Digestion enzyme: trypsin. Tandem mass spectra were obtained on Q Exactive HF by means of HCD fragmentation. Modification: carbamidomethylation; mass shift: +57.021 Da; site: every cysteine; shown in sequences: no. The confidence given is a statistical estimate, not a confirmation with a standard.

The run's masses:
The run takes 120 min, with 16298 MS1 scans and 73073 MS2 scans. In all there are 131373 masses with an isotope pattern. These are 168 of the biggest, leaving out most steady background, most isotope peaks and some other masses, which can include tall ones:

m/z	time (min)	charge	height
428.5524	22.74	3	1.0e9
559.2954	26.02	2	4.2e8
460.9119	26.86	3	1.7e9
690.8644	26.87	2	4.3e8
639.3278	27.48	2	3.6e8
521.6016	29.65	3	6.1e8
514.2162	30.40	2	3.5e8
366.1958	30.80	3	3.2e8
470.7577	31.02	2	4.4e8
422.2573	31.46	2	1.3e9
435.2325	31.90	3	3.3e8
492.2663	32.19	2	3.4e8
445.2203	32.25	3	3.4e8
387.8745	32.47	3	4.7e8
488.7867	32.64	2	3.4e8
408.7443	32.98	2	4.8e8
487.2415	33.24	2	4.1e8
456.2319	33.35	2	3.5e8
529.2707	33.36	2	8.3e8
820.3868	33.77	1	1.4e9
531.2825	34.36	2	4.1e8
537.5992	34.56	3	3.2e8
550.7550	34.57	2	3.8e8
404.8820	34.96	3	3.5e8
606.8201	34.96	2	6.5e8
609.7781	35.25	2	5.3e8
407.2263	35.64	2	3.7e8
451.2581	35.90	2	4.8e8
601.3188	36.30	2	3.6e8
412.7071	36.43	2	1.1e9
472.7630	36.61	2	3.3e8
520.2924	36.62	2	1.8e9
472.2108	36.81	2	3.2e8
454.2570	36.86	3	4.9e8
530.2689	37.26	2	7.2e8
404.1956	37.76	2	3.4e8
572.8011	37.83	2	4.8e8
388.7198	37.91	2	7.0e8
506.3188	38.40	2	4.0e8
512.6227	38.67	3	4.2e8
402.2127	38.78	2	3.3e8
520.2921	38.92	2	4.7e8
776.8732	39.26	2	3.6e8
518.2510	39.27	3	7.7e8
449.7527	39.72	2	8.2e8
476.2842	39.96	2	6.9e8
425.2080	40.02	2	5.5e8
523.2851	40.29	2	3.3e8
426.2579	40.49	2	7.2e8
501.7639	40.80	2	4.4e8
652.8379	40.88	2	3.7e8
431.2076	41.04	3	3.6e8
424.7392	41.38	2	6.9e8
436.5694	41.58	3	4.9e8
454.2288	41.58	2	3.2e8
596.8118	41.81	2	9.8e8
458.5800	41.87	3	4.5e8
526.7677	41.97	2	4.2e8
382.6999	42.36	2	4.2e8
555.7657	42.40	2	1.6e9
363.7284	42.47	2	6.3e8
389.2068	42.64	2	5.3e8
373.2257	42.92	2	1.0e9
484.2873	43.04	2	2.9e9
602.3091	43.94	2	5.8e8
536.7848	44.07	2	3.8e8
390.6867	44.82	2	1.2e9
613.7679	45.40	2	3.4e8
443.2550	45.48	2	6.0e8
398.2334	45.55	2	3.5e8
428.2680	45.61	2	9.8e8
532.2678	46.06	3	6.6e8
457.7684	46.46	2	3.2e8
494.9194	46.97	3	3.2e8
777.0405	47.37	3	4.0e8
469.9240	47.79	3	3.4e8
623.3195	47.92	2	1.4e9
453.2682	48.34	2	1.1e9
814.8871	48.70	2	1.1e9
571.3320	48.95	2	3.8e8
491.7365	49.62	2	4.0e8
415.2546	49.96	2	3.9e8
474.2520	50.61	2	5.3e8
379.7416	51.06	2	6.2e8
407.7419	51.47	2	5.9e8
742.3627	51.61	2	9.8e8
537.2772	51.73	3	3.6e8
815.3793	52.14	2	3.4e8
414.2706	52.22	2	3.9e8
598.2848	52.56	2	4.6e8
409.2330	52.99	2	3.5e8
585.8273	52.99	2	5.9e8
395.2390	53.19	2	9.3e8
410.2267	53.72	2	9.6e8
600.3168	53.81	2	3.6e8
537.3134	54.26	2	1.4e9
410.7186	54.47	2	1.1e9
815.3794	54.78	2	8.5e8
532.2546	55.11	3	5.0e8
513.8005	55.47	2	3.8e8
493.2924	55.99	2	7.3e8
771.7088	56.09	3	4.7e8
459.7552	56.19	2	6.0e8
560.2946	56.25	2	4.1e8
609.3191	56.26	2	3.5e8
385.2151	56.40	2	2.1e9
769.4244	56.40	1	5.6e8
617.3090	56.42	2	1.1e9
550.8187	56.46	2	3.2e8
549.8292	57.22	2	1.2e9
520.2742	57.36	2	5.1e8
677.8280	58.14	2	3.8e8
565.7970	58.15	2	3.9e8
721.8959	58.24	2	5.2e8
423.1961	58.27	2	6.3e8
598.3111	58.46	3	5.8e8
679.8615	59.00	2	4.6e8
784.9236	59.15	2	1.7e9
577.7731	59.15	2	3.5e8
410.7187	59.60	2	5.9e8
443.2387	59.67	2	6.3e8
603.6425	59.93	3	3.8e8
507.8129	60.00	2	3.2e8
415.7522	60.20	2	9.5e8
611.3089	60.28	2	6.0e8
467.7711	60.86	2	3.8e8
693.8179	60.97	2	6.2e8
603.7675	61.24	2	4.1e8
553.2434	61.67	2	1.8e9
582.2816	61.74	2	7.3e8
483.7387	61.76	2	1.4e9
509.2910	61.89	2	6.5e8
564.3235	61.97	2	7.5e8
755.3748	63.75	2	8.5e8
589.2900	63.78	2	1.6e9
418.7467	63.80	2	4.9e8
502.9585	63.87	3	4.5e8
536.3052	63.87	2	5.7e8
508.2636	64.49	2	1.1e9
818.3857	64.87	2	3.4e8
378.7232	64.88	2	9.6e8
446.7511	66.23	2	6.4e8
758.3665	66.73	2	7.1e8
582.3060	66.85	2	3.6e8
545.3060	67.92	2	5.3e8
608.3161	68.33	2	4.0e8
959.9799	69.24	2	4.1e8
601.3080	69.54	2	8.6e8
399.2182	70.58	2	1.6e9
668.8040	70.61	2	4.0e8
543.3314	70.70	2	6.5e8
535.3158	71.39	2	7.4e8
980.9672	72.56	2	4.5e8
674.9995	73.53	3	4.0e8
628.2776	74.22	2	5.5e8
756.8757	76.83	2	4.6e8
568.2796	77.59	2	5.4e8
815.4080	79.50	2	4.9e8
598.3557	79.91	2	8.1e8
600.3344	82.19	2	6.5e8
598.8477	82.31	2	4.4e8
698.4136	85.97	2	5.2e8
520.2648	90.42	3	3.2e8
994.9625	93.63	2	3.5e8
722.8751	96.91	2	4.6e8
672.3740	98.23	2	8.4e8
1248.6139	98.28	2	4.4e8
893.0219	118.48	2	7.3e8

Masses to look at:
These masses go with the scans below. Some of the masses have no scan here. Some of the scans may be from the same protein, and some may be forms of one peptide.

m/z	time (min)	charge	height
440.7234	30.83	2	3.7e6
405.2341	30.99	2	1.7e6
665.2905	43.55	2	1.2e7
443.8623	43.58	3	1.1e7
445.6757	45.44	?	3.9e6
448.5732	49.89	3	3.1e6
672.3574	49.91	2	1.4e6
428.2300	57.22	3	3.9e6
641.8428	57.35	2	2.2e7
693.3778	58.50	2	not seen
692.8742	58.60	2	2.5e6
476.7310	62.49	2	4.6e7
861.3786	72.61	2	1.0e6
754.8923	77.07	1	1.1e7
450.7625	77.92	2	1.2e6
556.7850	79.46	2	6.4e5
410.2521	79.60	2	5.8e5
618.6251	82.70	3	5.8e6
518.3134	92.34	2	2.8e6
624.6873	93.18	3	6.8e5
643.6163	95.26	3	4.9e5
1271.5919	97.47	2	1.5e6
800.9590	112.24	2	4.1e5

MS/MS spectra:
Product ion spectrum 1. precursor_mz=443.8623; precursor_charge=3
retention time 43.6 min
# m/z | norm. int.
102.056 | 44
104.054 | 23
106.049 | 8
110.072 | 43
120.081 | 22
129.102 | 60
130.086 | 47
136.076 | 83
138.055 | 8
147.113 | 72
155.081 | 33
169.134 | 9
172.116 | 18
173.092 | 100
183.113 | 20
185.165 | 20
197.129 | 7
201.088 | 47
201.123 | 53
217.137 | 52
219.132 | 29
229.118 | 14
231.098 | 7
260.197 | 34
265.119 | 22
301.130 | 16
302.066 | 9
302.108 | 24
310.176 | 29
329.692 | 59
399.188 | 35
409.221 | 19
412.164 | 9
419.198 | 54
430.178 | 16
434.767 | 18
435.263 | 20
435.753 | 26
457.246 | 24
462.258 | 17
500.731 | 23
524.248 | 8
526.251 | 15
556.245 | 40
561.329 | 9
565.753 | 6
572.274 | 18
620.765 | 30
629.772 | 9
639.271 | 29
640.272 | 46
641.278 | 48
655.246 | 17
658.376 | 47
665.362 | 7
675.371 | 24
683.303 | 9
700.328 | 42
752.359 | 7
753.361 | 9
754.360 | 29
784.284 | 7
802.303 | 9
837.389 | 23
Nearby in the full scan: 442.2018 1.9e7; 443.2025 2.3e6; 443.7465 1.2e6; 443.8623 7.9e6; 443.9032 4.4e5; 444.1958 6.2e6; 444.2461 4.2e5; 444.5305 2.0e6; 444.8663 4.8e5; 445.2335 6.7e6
Possible sequences: {"AEEYHQDFYK": 0.99}
Source protein: Peptide methionine sulfoxide reductase MsrA (msrA, A0A3Q8CYM4, Liquorilactobacillus hordei)
What each peak is: 147.11 is y1 +K, 310.18 is y2 +Y, 457.25 is y3 +F, 572.27 is y4 +D, 700.33 is y5 +Q, 837.39 is y6 +H, 419.20 is y6++, 500.73 is y7++ +Y, 629.77 is y9++ +EE, 201.09 is b2 +AE, 129.10 is y1-H2O, 130.09 is y1-NH3, 683.30 is y5-NH3, 556.25 is y8-H2O++, 620.77 is y9-H2O++, 173.09 is a2, 301.13 is YH internal, 102.06 is imm E, 110.07 is imm H, 120.08 is imm F, 136.08 is imm Y

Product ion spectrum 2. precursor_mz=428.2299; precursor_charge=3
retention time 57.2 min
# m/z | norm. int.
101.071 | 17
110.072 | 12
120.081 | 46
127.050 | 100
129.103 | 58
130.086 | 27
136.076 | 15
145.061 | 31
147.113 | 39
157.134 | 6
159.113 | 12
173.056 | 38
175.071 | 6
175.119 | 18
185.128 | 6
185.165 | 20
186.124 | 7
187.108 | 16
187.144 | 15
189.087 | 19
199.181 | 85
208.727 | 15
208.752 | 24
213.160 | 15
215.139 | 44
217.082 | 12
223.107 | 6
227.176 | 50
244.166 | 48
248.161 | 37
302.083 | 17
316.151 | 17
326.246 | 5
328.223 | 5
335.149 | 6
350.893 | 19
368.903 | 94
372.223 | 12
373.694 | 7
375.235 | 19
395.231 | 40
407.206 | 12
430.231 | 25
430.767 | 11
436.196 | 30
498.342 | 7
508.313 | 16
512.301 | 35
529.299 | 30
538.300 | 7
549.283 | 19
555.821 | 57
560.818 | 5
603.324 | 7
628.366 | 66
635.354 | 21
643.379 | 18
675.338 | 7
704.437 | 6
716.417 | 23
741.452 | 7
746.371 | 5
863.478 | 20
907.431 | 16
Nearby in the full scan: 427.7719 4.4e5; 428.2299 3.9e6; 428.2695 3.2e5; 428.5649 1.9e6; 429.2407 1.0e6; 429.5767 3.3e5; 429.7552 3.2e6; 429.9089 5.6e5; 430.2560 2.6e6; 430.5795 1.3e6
Possible sequences: {"GDSYRPVIFTK": 0.99}
Source protein: Peptide methionine sulfoxide reductase MsrA (msrA, A0A3Q8CYM4, Liquorilactobacillus hordei)
What each peak is: 147.11 is y1 +K, 248.16 is y2 +T, 395.23 is y3 +F, 508.31 is y4 +I, 704.44 is y6 +PV, 430.77 is y7++ +R, 512.30 is y8++ +Y, 555.82 is y9++ +S, 173.06 is b2 +GD, 129.10 is y1-H2O, 130.09 is y1-NH3, 145.06 is a2, 407.21 is SYR internal, 120.08 is imm F, 136.08 is imm Y
Looks chimeric with: LLVVGEPK, charge 2, m/z 427.77; its peaks: 227.18 is b2, 244.17 is y2, 326.25 is b3, 430.23 is y4, 529.30 is y5, 628.37 is y6, 741.45 is y7

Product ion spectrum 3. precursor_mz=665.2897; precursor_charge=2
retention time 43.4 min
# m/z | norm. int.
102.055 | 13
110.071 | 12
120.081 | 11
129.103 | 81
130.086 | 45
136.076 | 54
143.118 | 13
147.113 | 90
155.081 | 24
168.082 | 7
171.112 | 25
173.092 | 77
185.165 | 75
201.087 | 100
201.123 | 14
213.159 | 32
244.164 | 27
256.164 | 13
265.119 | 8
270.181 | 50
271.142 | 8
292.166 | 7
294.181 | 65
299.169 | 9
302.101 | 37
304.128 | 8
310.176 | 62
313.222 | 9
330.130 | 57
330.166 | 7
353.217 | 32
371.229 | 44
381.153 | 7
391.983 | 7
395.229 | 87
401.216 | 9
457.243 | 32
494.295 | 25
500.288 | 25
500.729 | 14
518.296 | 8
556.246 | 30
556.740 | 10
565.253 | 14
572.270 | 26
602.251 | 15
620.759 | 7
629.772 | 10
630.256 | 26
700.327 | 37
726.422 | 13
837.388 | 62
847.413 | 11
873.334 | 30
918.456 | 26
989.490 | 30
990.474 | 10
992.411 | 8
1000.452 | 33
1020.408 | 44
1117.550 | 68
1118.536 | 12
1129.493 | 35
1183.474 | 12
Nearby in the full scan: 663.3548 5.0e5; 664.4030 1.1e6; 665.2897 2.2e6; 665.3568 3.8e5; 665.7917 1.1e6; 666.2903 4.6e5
The same neutral mass as scan 1, in a different charge state and at about the same time. Shared peaks include that scan's y1, y2, y3, y4, y5, y6, y7++ and y9++.
Possible sequences: {"AEEYHQDFYK": 0.99}
Source protein: Peptide methionine sulfoxide reductase MsrA (msrA, A0A3Q8CYM4, Liquorilactobacillus hordei)
What each peak is: 147.11 is y1 +K, 310.18 is y2 +Y, 457.24 is y3 +F, 572.27 is y4 +D, 700.33 is y5 +Q, 837.39 is y6 +H, 1000.45 is y7 +Y, 500.73 is y7++, 1129.49 is y8 +E, 565.25 is y8++, 629.77 is y9++ +E, 201.09 is b2 +AE, 330.13 is b3 +E, 630.26 is b5 +YH, 873.33 is b7 +QD, 1020.41 is b8 +F, 1183.47 is b9 +Y, 129.10 is y1-H2O, 130.09 is y1-NH3, 292.17 is y2-H2O, 556.25 is y8-H2O++, 556.74 is y8-NH3++, 173.09 is a2, 992.41 is a8, 381.15 is HQD internal, 102.06 is imm E, 110.07 is imm H, 120.08 is imm F, 136.08 is imm Y

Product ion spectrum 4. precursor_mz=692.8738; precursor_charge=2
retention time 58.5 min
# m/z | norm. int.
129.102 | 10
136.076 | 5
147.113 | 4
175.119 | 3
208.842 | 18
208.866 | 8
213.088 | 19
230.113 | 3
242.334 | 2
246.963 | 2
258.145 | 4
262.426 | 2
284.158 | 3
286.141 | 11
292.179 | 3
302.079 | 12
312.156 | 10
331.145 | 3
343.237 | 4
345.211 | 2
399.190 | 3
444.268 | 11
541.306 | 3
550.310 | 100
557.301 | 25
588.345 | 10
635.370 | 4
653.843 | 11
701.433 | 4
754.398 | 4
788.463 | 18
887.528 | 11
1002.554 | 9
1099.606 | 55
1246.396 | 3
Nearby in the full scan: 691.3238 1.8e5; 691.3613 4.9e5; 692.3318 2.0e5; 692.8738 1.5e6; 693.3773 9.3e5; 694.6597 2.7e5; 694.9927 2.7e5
Possible sequences: {"DGIPDVSISRPTK": 0.99}
Source protein: Methionine--tRNA ligase (BSQ49_05990, A0A3S6QP81, Liquorilactobacillus hordei)
What each peak is: 147.11 is y1 +K, 345.21 is y3 +PT, 588.35 is y5 +SR, 701.43 is y6 +I, 788.46 is y7 +S, 887.53 is y8 +V, 444.27 is y8++, 1002.55 is y9 +D, 1099.61 is y10 +P, 550.31 is y10++, 635.37 is y12++ +GI, 286.14 is b3 +DGI, 129.10 is y1-H2O, 541.31 is y10-H2O++, 258.15 is a3, 213.09 is PD internal, 312.16 is PDV internal, 399.19 is PDVS internal

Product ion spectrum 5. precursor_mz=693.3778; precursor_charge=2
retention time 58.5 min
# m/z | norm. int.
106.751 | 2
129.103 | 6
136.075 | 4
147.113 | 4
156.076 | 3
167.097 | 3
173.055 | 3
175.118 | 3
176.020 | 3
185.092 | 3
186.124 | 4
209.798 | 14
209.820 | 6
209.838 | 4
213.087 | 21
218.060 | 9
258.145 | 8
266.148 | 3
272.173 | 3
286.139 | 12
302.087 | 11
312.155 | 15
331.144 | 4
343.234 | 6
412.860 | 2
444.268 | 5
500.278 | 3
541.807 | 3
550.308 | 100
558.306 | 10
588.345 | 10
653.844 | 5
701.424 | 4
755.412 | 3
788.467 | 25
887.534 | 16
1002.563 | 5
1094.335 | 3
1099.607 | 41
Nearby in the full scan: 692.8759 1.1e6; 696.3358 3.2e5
Possible sequences: {"DGIPDVSISRPTK at M+1": 0.99}
Source protein: Methionine--tRNA ligase (BSQ49_05990, A0A3S6QP81, Liquorilactobacillus hordei)
What each peak is: 147.11 is y1 +K, 588.35 is y5, 701.42 is y6 +I, 788.47 is y7 +S, 887.53 is y8 +V, 444.27 is y8++, 1002.56 is y9 +D, 1099.61 is y10 +P, 550.31 is y10++, 173.06 is b2 +DG, 286.14 is b3 +I, 129.10 is y1-H2O, 258.15 is a3, 185.09 is PD-CO internal, 213.09 is PD internal, 312.16 is PDV internal

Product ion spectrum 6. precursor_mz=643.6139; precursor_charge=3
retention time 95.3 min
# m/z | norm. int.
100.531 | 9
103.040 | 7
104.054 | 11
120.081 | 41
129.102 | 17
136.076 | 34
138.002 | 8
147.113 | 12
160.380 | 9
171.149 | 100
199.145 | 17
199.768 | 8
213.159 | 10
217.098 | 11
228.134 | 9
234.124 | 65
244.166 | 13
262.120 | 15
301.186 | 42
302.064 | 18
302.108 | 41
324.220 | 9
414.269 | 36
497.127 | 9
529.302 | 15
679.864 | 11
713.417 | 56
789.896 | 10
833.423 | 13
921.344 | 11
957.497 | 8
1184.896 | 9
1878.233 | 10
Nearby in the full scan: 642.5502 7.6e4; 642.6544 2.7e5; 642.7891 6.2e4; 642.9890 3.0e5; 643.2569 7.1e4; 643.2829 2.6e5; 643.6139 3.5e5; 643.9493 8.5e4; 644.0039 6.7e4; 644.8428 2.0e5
Possible sequences: unidentified

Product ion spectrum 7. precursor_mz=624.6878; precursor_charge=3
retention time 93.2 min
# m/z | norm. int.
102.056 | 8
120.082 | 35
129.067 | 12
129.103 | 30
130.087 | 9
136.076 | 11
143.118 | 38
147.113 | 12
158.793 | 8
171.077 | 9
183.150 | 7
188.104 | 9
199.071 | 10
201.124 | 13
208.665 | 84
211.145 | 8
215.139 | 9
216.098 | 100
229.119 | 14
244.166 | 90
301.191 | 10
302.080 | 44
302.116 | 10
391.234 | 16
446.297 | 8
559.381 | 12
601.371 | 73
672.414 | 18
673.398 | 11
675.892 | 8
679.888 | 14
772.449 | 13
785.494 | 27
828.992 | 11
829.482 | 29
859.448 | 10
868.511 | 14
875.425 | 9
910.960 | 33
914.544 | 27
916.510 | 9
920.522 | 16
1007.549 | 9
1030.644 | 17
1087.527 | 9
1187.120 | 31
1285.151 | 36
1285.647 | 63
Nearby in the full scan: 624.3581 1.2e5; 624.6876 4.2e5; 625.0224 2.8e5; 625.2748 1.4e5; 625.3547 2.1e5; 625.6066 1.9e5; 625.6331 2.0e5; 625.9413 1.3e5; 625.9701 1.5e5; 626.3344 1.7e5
Possible sequences: {"TNLTSDKVVELAPLFPK": 0.99}
Source protein: Methionine--tRNA ligase (BSQ49_05990, A0A3S6QP81, Liquorilactobacillus hordei)
What each peak is: 147.11 is y1 +K, 244.17 is y2 +P, 391.23 is y3 +F, 601.37 is y5 +PL, 301.19 is y5++, 672.41 is y6 +A, 785.49 is y7 +L, 914.54 is y8 +E, 772.45 is y14++, 828.99 is y15++ +L, 216.10 is b2 +TN, 859.45 is b8, 129.10 is y1-H2O, 130.09 is y1-NH3, 199.07 is b2-NH3, 188.10 is a2, 183.15 is PL-CO internal, 201.12 is VE-CO internal, 211.15 is PL internal, 215.14 is LT internal, 229.12 is VE internal, 102.06 is imm E, 120.08 is imm F

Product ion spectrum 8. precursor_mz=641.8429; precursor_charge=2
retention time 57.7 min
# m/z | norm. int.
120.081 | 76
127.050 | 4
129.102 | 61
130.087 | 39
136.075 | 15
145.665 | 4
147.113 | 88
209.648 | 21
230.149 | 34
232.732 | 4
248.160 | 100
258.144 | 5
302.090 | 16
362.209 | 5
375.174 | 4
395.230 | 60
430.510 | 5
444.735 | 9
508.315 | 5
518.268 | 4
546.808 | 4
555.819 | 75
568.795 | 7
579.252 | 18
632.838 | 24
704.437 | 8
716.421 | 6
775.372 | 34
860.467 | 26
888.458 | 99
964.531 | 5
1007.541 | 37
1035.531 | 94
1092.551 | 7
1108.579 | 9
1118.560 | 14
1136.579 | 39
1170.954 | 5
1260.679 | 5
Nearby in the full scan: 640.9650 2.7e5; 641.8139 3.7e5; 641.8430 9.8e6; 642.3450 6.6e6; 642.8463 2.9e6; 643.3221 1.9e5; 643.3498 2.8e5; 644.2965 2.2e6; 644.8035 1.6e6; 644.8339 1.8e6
Same neutral mass as scan 2, in a different charge state and at about the same time. Shared peaks include that scan's y1, y2, y3, y4, y6 and y9++.
Possible sequences: {"GDSYRPVIFTK": 0.99}
Source protein: Peptide methionine sulfoxide reductase MsrA (msrA, A0A3Q8CYM4, Liquorilactobacillus hordei)
What each peak is: 147.11 is y1 +K, 248.16 is y2 +T, 395.23 is y3 +F, 508.32 is y4 +I, 704.44 is y6 +PV, 555.82 is y9++ +SYR, 579.25 is b5, 775.37 is b7 +PV, 888.46 is b8 +I, 444.74 is b8++, 1035.53 is b9 +F, 518.27 is b9++, 1136.58 is b10 +T, 568.80 is b10++, 129.10 is y1-H2O, 130.09 is y1-NH3, 230.15 is y2-H2O, 546.81 is y9-H2O++, 1118.56 is b10-H2O, 860.47 is a8, 1108.58 is a10, 632.84 is parent-H2O++, 362.21 is IFT internal, 120.08 is imm F, 136.08 is imm Y

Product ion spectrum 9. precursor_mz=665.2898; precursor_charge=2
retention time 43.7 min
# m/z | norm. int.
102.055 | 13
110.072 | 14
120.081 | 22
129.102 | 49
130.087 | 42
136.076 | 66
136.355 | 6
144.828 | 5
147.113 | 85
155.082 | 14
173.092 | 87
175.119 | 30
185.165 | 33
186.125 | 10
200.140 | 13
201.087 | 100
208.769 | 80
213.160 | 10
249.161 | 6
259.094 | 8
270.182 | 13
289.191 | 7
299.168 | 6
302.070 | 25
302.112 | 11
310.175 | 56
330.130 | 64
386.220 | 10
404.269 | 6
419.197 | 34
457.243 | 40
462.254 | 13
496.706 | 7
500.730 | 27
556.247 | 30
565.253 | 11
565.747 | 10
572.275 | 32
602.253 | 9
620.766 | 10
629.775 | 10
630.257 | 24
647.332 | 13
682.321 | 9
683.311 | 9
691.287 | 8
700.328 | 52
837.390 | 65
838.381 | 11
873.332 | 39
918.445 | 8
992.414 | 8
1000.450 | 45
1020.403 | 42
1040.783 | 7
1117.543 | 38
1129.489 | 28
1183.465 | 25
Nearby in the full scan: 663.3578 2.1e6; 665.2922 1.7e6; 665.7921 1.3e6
Same neutral mass as scan 1, in a different charge state and at about the same time. The peaks in common include scan 1's y2, y3, y4, y5, y6, y6++, y7++ and y9++.
Possible sequences: {"AEEYHQDFYK": 0.99}
Source protein: Peptide methionine sulfoxide reductase MsrA (msrA, A0A3Q8CYM4, Liquorilactobacillus hordei)
What each peak is: 147.11 is y1 +K, 310.18 is y2 +Y, 457.24 is y3 +F, 572.28 is y4 +D, 700.33 is y5 +Q, 837.39 is y6 +H, 419.20 is y6++, 1000.45 is y7 +Y, 500.73 is y7++, 1129.49 is y8 +E, 565.25 is y8++, 629.78 is y9++ +E, 201.09 is b2 +AE, 330.13 is b3 +E, 630.26 is b5 +YH, 873.33 is b7 +QD, 1020.40 is b8 +F, 1183.47 is b9 +Y, 129.10 is y1-H2O, 130.09 is y1-NH3, 682.32 is y5-H2O, 683.31 is y5-NH3, 556.25 is y8-H2O++, 620.77 is y9-H2O++, 173.09 is a2, 602.25 is a5, 992.41 is a8, 259.09 is EE internal, 102.06 is imm E, 110.07 is imm H, 120.08 is imm F, 136.08 is imm Y

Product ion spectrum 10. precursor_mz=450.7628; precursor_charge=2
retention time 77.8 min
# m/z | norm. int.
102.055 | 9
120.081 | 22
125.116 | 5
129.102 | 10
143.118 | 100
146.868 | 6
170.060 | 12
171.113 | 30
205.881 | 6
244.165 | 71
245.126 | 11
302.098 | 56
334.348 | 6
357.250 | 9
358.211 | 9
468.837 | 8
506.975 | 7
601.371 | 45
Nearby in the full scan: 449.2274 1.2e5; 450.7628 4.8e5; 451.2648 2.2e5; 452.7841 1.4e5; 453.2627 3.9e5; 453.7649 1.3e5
Possible sequences: {"GLEPFLPK": 0.80}
Source protein: Methionine--tRNA ligase (BSQ49_05990, A0A3S6QP81, Liquorilactobacillus hordei), if the peptide is right
What each peak is: 244.17 is y2 +PK, 357.25 is y3 +L, 601.37 is y5 +PF, 171.11 is b2 +GL, 129.10 is y1-H2O, 143.12 is a2, 245.13 is PF internal, 358.21 is PFL internal, 102.06 is imm E, 120.08 is imm F

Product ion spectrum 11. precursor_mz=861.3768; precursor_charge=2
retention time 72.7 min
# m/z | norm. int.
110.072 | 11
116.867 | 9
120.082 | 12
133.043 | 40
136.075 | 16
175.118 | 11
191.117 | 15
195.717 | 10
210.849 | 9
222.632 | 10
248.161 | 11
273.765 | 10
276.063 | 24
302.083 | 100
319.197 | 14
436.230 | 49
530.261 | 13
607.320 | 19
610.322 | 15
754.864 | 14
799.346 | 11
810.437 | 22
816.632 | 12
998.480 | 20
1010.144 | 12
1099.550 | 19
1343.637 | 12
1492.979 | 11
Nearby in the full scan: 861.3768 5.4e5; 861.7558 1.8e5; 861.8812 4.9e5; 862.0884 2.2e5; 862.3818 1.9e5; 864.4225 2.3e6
Possible sequences: {"AFCDETGMSIYQATK": 0.99}
Source protein: Uncharacterized protein (BSQ49_07360, A0A3Q8CCG7, Liquorilactobacillus hordei)
What each peak is: 248.16 is y2 +TK, 319.20 is y3 +A, 610.32 is y5 +YQ, 810.44 is y7 +SI, 1099.55 is y10 +TGM, 1343.64 is y12 +DE, 191.12 is a2, 120.08 is imm F, 133.04 is imm C(cam), 136.08 is imm Y

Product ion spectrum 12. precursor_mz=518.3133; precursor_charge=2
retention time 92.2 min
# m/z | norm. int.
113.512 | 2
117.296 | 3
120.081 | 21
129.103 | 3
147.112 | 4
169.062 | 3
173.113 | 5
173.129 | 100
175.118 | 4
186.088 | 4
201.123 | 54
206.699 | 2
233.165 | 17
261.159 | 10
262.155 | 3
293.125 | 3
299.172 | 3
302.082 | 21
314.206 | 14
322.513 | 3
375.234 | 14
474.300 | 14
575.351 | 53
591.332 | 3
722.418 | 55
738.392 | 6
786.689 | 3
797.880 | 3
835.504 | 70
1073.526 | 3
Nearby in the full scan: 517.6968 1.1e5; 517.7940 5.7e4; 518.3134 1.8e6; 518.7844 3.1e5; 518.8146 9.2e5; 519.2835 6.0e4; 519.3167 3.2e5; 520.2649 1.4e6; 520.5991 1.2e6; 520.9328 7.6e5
Possible sequences: {"SILFTVISR": 0.99}
Source protein: DUF2179 domain-containing protein (BSQ49_06565, A0A3Q8CCB2, Liquorilactobacillus hordei)
What each peak is: 175.12 is y1 +R, 262.16 is y2 +S, 375.23 is y3 +I, 474.30 is y4 +V, 575.35 is y5 +T, 722.42 is y6 +F, 835.50 is y7 +L, 201.12 is b2 +SI, 314.21 is b3 +L, 173.13 is a2, 233.17 is LF-CO internal, 261.16 is LF internal, 120.08 is imm F

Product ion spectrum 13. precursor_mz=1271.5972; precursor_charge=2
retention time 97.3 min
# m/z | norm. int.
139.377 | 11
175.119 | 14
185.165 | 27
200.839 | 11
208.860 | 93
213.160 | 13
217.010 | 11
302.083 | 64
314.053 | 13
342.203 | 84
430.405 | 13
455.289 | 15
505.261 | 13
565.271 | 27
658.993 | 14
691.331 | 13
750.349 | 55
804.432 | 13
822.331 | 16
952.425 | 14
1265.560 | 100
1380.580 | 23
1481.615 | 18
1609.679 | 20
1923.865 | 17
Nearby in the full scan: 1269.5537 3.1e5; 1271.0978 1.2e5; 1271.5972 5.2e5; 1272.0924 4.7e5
Possible sequences: {"LVEIYWQQTDPTDAMGQFQDR at M+1": 0.98}
Source protein: Peptide methionine sulfoxide reductase MsrA (msrA, A0A3Q8CYM4, Liquorilactobacillus hordei)
What each peak is: 175.12 is y1 +R, 565.27 is y4 +FQD, 750.35 is y6 +GQ, 952.43 is y8 +AM, 1265.56 is y11 +PTD, 1380.58 is y12 +D, 1481.62 is y13 +T, 1609.68 is y14 +Q, 1923.87 is y16 +WQ, 213.16 is b2 +LV, 342.20 is b3 +E, 455.29 is b4 +I, 804.43 is b6 +YW, 185.17 is a2

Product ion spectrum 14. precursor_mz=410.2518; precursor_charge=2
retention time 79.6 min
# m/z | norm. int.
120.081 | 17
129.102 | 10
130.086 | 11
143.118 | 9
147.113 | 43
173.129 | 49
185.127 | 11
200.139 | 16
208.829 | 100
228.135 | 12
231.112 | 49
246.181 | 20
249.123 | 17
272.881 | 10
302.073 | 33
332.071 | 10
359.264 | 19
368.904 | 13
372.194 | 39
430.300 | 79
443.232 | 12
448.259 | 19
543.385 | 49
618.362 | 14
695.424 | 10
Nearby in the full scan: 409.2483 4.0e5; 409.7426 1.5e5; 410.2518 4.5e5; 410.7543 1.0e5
Possible sequences: {"EFLALVK": 0.99}
Source protein: Methionine--tRNA ligase (BSQ49_05990, A0A3S6QP81, Liquorilactobacillus hordei)
What each peak is: 147.11 is y1 +K, 246.18 is y2 +V, 359.26 is y3 +L, 430.30 is y4 +A, 543.39 is y5 +L, 129.10 is y1-H2O, 130.09 is y1-NH3, 372.19 is b3-H2O, 443.23 is b4-H2O, 249.12 is a2, 185.13 is LA internal, 120.08 is imm F

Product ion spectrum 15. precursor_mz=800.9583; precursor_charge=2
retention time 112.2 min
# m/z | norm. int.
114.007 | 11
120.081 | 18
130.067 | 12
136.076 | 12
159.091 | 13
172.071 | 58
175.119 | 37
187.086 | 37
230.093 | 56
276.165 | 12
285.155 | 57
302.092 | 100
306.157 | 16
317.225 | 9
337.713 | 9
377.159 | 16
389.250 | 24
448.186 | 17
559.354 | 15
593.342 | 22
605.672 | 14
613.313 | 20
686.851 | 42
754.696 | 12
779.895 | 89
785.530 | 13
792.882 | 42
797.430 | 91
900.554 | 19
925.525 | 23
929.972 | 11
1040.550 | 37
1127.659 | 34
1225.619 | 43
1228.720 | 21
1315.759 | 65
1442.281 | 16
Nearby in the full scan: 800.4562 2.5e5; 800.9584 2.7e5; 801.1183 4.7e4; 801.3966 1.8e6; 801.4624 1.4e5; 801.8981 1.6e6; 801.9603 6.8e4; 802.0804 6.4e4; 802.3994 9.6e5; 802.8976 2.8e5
Possible sequences: {"NGISTGGLDILGLTLR at M+1": 0.50, "NGISTGGLDIIGLTLR at M+1": 0.50}
Source protein: DUF2179 domain-containing protein (BSQ49_06565, A0A3Q8CCB2, Liquorilactobacillus hordei)
What each peak is for the first candidate: 175.12 is y1 +R, 389.25 is y3 +TL, 559.35 is y5 +GL, 785.53 is y7 +IL, 900.55 is y8 +D, 1127.66 is y11 +GGL, 1228.72 is y12 +T, 1315.76 is y13 +S, 172.07 is b2 +NG, 285.16 is b3 +I

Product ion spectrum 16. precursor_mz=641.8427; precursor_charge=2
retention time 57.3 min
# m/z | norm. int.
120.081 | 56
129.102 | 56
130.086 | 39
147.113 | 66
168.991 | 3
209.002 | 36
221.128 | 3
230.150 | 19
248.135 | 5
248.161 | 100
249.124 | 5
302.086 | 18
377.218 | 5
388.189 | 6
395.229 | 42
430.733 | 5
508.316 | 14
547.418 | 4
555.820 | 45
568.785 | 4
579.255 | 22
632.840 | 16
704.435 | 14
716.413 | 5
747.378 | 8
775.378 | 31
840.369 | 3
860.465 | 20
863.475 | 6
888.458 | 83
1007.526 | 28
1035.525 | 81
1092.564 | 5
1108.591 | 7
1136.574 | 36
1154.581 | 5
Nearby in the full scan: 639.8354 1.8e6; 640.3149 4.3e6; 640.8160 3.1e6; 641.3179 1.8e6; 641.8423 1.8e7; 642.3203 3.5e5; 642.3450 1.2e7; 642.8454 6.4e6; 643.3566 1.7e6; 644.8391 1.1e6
Same precursor as scan 8 and at about the same time. Shared peaks include scan 8's b9, b10, y1, y2, y3, y4, y6 and y9++.
Possible sequences: {"GDSYRPVIFTK": 0.99}
Source protein: Peptide methionine sulfoxide reductase MsrA (msrA, A0A3Q8CYM4, Liquorilactobacillus hordei)
What each peak is: 147.11 is y1 +K, 248.16 is y2 +T, 395.23 is y3 +F, 508.32 is y4 +I, 704.44 is y6 +PV, 555.82 is y9++ +SYR, 579.26 is b5, 775.38 is b7 +PV, 388.19 is b7++, 888.46 is b8 +I, 1035.53 is b9 +F, 1136.57 is b10 +T, 129.10 is y1-H2O, 130.09 is y1-NH3, 230.15 is y2-H2O, 377.22 is y3-H2O, 747.38 is a7, 860.47 is a8, 1007.53 is a9, 632.84 is parent-H2O++, 221.13 is FT-CO internal, 249.12 is FT internal, 120.08 is imm F

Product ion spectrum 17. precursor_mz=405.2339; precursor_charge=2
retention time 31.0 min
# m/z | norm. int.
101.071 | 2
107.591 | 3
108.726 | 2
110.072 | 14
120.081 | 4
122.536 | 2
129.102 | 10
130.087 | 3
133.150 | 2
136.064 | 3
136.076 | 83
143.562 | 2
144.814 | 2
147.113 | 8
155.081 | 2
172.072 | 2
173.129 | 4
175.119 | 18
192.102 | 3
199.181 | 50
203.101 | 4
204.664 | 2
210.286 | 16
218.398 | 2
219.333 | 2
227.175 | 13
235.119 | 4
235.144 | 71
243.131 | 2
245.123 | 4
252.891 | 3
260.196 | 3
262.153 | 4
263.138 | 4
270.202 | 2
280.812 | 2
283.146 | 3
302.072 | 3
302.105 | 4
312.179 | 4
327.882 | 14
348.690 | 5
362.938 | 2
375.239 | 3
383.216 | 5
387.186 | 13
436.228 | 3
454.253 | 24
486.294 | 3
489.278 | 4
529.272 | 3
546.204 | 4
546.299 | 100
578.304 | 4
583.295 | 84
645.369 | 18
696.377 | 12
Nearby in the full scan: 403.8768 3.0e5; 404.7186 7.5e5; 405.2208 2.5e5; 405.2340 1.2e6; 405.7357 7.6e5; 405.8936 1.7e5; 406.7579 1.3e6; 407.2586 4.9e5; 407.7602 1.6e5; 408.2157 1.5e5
Possible sequences: {"LLAEAHR": 0.80, "IIFTMGK": 0.05}
Source protein: Glucohydrolase (BSQ49_01980, A0A3S6QMF8, Liquorilactobacillus hordei), if the peptide is right
What each peak is for the first candidate: 175.12 is y1 +R, 312.18 is y2 +H, 383.22 is y3 +A, 583.30 is y5 +AE, 696.38 is y6 +L, 348.69 is y6++, 227.18 is b2 +LL, 283.15 is y5-H2O++, 199.18 is a2, 110.07 is imm H

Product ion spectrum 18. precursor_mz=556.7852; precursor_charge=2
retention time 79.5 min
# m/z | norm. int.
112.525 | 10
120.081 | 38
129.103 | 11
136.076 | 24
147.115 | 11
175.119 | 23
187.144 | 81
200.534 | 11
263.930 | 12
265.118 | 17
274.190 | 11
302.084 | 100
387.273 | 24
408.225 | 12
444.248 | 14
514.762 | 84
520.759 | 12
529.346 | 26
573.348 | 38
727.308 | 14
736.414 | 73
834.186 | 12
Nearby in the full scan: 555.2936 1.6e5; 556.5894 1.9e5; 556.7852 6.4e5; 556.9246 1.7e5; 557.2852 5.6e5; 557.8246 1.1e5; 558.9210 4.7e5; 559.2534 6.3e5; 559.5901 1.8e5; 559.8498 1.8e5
Possible sequences: no confident match

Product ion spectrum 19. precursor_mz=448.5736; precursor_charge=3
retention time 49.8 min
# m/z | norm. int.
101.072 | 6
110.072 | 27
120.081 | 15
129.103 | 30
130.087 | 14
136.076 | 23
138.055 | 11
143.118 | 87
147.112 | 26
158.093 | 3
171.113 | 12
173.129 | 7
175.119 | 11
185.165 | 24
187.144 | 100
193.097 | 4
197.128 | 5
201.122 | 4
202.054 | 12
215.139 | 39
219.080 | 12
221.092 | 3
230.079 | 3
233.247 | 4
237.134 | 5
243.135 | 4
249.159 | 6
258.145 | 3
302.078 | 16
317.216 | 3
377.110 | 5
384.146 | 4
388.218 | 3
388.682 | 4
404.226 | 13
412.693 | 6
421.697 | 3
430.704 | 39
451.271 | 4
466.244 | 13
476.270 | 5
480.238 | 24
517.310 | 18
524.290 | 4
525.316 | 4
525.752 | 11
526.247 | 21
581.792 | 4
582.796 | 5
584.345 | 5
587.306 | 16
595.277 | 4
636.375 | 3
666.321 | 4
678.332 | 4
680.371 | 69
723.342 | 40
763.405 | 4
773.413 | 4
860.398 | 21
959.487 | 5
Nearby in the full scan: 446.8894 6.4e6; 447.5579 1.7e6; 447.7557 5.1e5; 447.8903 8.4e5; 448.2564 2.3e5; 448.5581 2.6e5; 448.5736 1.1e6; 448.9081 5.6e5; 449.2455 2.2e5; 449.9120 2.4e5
Possible sequences: {"GITIVHGAEGAYR": 0.99}
Source protein: DUF2179 domain-containing protein (BSQ49_06565, A0A3Q8CCB2, Liquorilactobacillus hordei)
What each peak is: 175.12 is y1 +R, 466.24 is y4 +GAY, 666.32 is y6 +AE, 723.34 is y7 +G, 860.40 is y8 +H, 430.70 is y8++, 480.24 is y9++ +V, 587.31 is y11++ +TI, 171.11 is b2 +GI, 158.09 is y1-NH3, 421.70 is y8-H2O++, 143.12 is a2, 110.07 is imm H, 136.08 is imm Y

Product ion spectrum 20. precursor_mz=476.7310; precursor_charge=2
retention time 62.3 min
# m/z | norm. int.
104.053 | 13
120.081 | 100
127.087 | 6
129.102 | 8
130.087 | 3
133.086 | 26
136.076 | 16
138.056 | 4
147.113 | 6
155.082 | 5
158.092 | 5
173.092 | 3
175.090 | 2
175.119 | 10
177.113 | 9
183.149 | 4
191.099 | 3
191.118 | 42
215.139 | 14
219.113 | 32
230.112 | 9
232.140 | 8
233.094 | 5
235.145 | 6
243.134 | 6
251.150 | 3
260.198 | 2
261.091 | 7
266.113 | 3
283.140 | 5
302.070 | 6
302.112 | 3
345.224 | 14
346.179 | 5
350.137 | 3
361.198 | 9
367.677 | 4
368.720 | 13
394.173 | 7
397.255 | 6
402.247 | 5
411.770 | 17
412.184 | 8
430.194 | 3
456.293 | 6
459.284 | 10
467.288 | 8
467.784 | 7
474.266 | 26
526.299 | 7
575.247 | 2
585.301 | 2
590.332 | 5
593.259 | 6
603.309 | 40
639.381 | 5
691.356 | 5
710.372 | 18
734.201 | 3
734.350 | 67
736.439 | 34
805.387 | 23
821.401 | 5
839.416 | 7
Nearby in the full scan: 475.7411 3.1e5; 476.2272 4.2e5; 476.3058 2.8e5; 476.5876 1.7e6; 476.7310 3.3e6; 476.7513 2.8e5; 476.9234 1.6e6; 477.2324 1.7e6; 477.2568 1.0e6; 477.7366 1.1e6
Possible sequences: {"FAMEEIGR": 0.99}
Source protein: Peptide methionine sulfoxide reductase MsrA (msrA, A0A3Q8CYM4, Liquorilactobacillus hordei)
What each peak is: 175.12 is y1 +R, 232.14 is y2 +G, 345.22 is y3 +I, 474.27 is y4 +E, 603.31 is y5 +E, 734.35 is y6 +M, 367.68 is y6++, 805.39 is y7 +A, 219.11 is b2 +FA, 158.09 is y1-NH3, 585.30 is y5-H2O, 191.12 is a2, 215.14 is EI-CO internal, 233.09 is ME-CO internal, 243.13 is EI internal, 261.09 is ME internal, 104.05 is imm M, 120.08 is imm F

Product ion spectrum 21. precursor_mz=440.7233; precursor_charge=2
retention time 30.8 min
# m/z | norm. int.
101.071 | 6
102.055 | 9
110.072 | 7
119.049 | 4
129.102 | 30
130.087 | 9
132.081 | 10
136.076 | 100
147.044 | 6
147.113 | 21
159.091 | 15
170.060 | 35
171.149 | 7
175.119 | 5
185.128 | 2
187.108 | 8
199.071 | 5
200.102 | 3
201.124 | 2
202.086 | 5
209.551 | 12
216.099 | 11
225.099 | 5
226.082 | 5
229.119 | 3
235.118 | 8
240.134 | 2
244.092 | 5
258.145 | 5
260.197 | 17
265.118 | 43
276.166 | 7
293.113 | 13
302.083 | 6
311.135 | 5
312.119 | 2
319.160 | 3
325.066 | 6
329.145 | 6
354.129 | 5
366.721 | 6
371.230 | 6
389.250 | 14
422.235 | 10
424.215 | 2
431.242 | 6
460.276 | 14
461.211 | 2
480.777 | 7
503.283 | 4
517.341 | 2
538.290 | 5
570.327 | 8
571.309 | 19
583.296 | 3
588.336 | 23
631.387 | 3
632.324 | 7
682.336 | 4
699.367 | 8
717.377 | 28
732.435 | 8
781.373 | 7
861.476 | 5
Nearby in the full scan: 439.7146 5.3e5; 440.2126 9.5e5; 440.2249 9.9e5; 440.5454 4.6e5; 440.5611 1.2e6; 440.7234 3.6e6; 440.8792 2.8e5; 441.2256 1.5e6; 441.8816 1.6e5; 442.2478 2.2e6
Possible sequences: {"YEQAELK": 0.99}
Source protein: DUF2179 domain-containing protein (BSQ49_06565, A0A3Q8CCB2, Liquorilactobacillus hordei)
What each peak is: 147.11 is y1 +K, 260.20 is y2 +L, 460.28 is y4 +AE, 588.34 is y5 +Q, 717.38 is y6 +E, 293.11 is b2 +YE, 129.10 is y1-H2O, 130.09 is y1-NH3, 371.23 is y3-H2O, 570.33 is y5-H2O, 571.31 is y5-NH3, 699.37 is y6-H2O, 265.12 is a2, 200.10 is QA internal, 311.14 is EQA-H2O internal, 329.15 is EQA internal, 101.07 is imm Q, 102.06 is imm E, 136.08 is imm Y

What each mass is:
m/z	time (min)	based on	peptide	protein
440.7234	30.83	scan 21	YEQAELK	DUF2179 domain-containing protein (A0A3Q8CCB2)
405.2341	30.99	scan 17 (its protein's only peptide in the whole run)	LLAEAHR (uncertain)	Glucohydrolase (A0A3S6QMF8), if the peptide is right (rests on one peptide)
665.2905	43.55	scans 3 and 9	AEEYHQDFYK	msrA
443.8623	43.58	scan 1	AEEYHQDFYK	msrA
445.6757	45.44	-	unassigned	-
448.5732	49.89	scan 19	GITIVHGAEGAYR	DUF2179 domain-containing protein (A0A3Q8CCB2)
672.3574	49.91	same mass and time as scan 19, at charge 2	GITIVHGAEGAYR	DUF2179 domain-containing protein (A0A3Q8CCB2)
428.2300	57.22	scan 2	GDSYRPVIFTK	msrA
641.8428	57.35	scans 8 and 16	GDSYRPVIFTK	msrA
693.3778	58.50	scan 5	DGIPDVSISRPTK at M+1	Methionine--tRNA ligase (A0A3S6QP81)
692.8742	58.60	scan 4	DGIPDVSISRPTK	Methionine--tRNA ligase (A0A3S6QP81)
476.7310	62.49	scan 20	FAMEEIGR	msrA
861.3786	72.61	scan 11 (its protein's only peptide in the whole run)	AFCDETGMSIYQATK	Uncharacterized protein (A0A3Q8CCG7) (rests on one peptide)
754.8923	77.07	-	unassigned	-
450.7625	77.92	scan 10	GLEPFLPK (uncertain)	Methionine--tRNA ligase (A0A3S6QP81), if the peptide is right
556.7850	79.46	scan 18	unassigned	-
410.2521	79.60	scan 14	EFLALVK	Methionine--tRNA ligase (A0A3S6QP81)
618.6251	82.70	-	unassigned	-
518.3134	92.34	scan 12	SILFTVISR	DUF2179 domain-containing protein (A0A3Q8CCB2)
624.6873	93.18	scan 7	TNLTSDKVVELAPLFPK	Methionine--tRNA ligase (A0A3S6QP81)
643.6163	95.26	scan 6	unassigned	-
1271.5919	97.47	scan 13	LVEIYWQQTDPTDAMGQFQDR at M+1	msrA
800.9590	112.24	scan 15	NGISTGGLDILGLTLR at M+1 (I or L uncertain)	DUF2179 domain-containing protein (A0A3Q8CCB2)

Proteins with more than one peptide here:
- Scans 1, 2, 3, 8, 9, 13, 16 and 20: 4 peptides of Peptide methionine sulfoxide reductase MsrA (msrA, A0A3Q8CYM4, Liquorilactobacillus hordei). These scans cover residues 73-104, 142-151 and 157-164 of its 172 residues.
- Scans 4, 5, 7 and 14: 3 peptides of Methionine--tRNA ligase (BSQ49_05990, A0A3S6QP81, Liquorilactobacillus hordei). These scans cover residues 164-183 and 430-446 of its 447 residues. Scan 10 may belong here too.
- Scans 12, 15, 19 and 21: 4 peptides of DUF2179 domain-containing protein (BSQ49_06565, A0A3Q8CCB2, Liquorilactobacillus hordei). These scans cover residues 137-152, 230-242 and 247-262 of its 291 residues.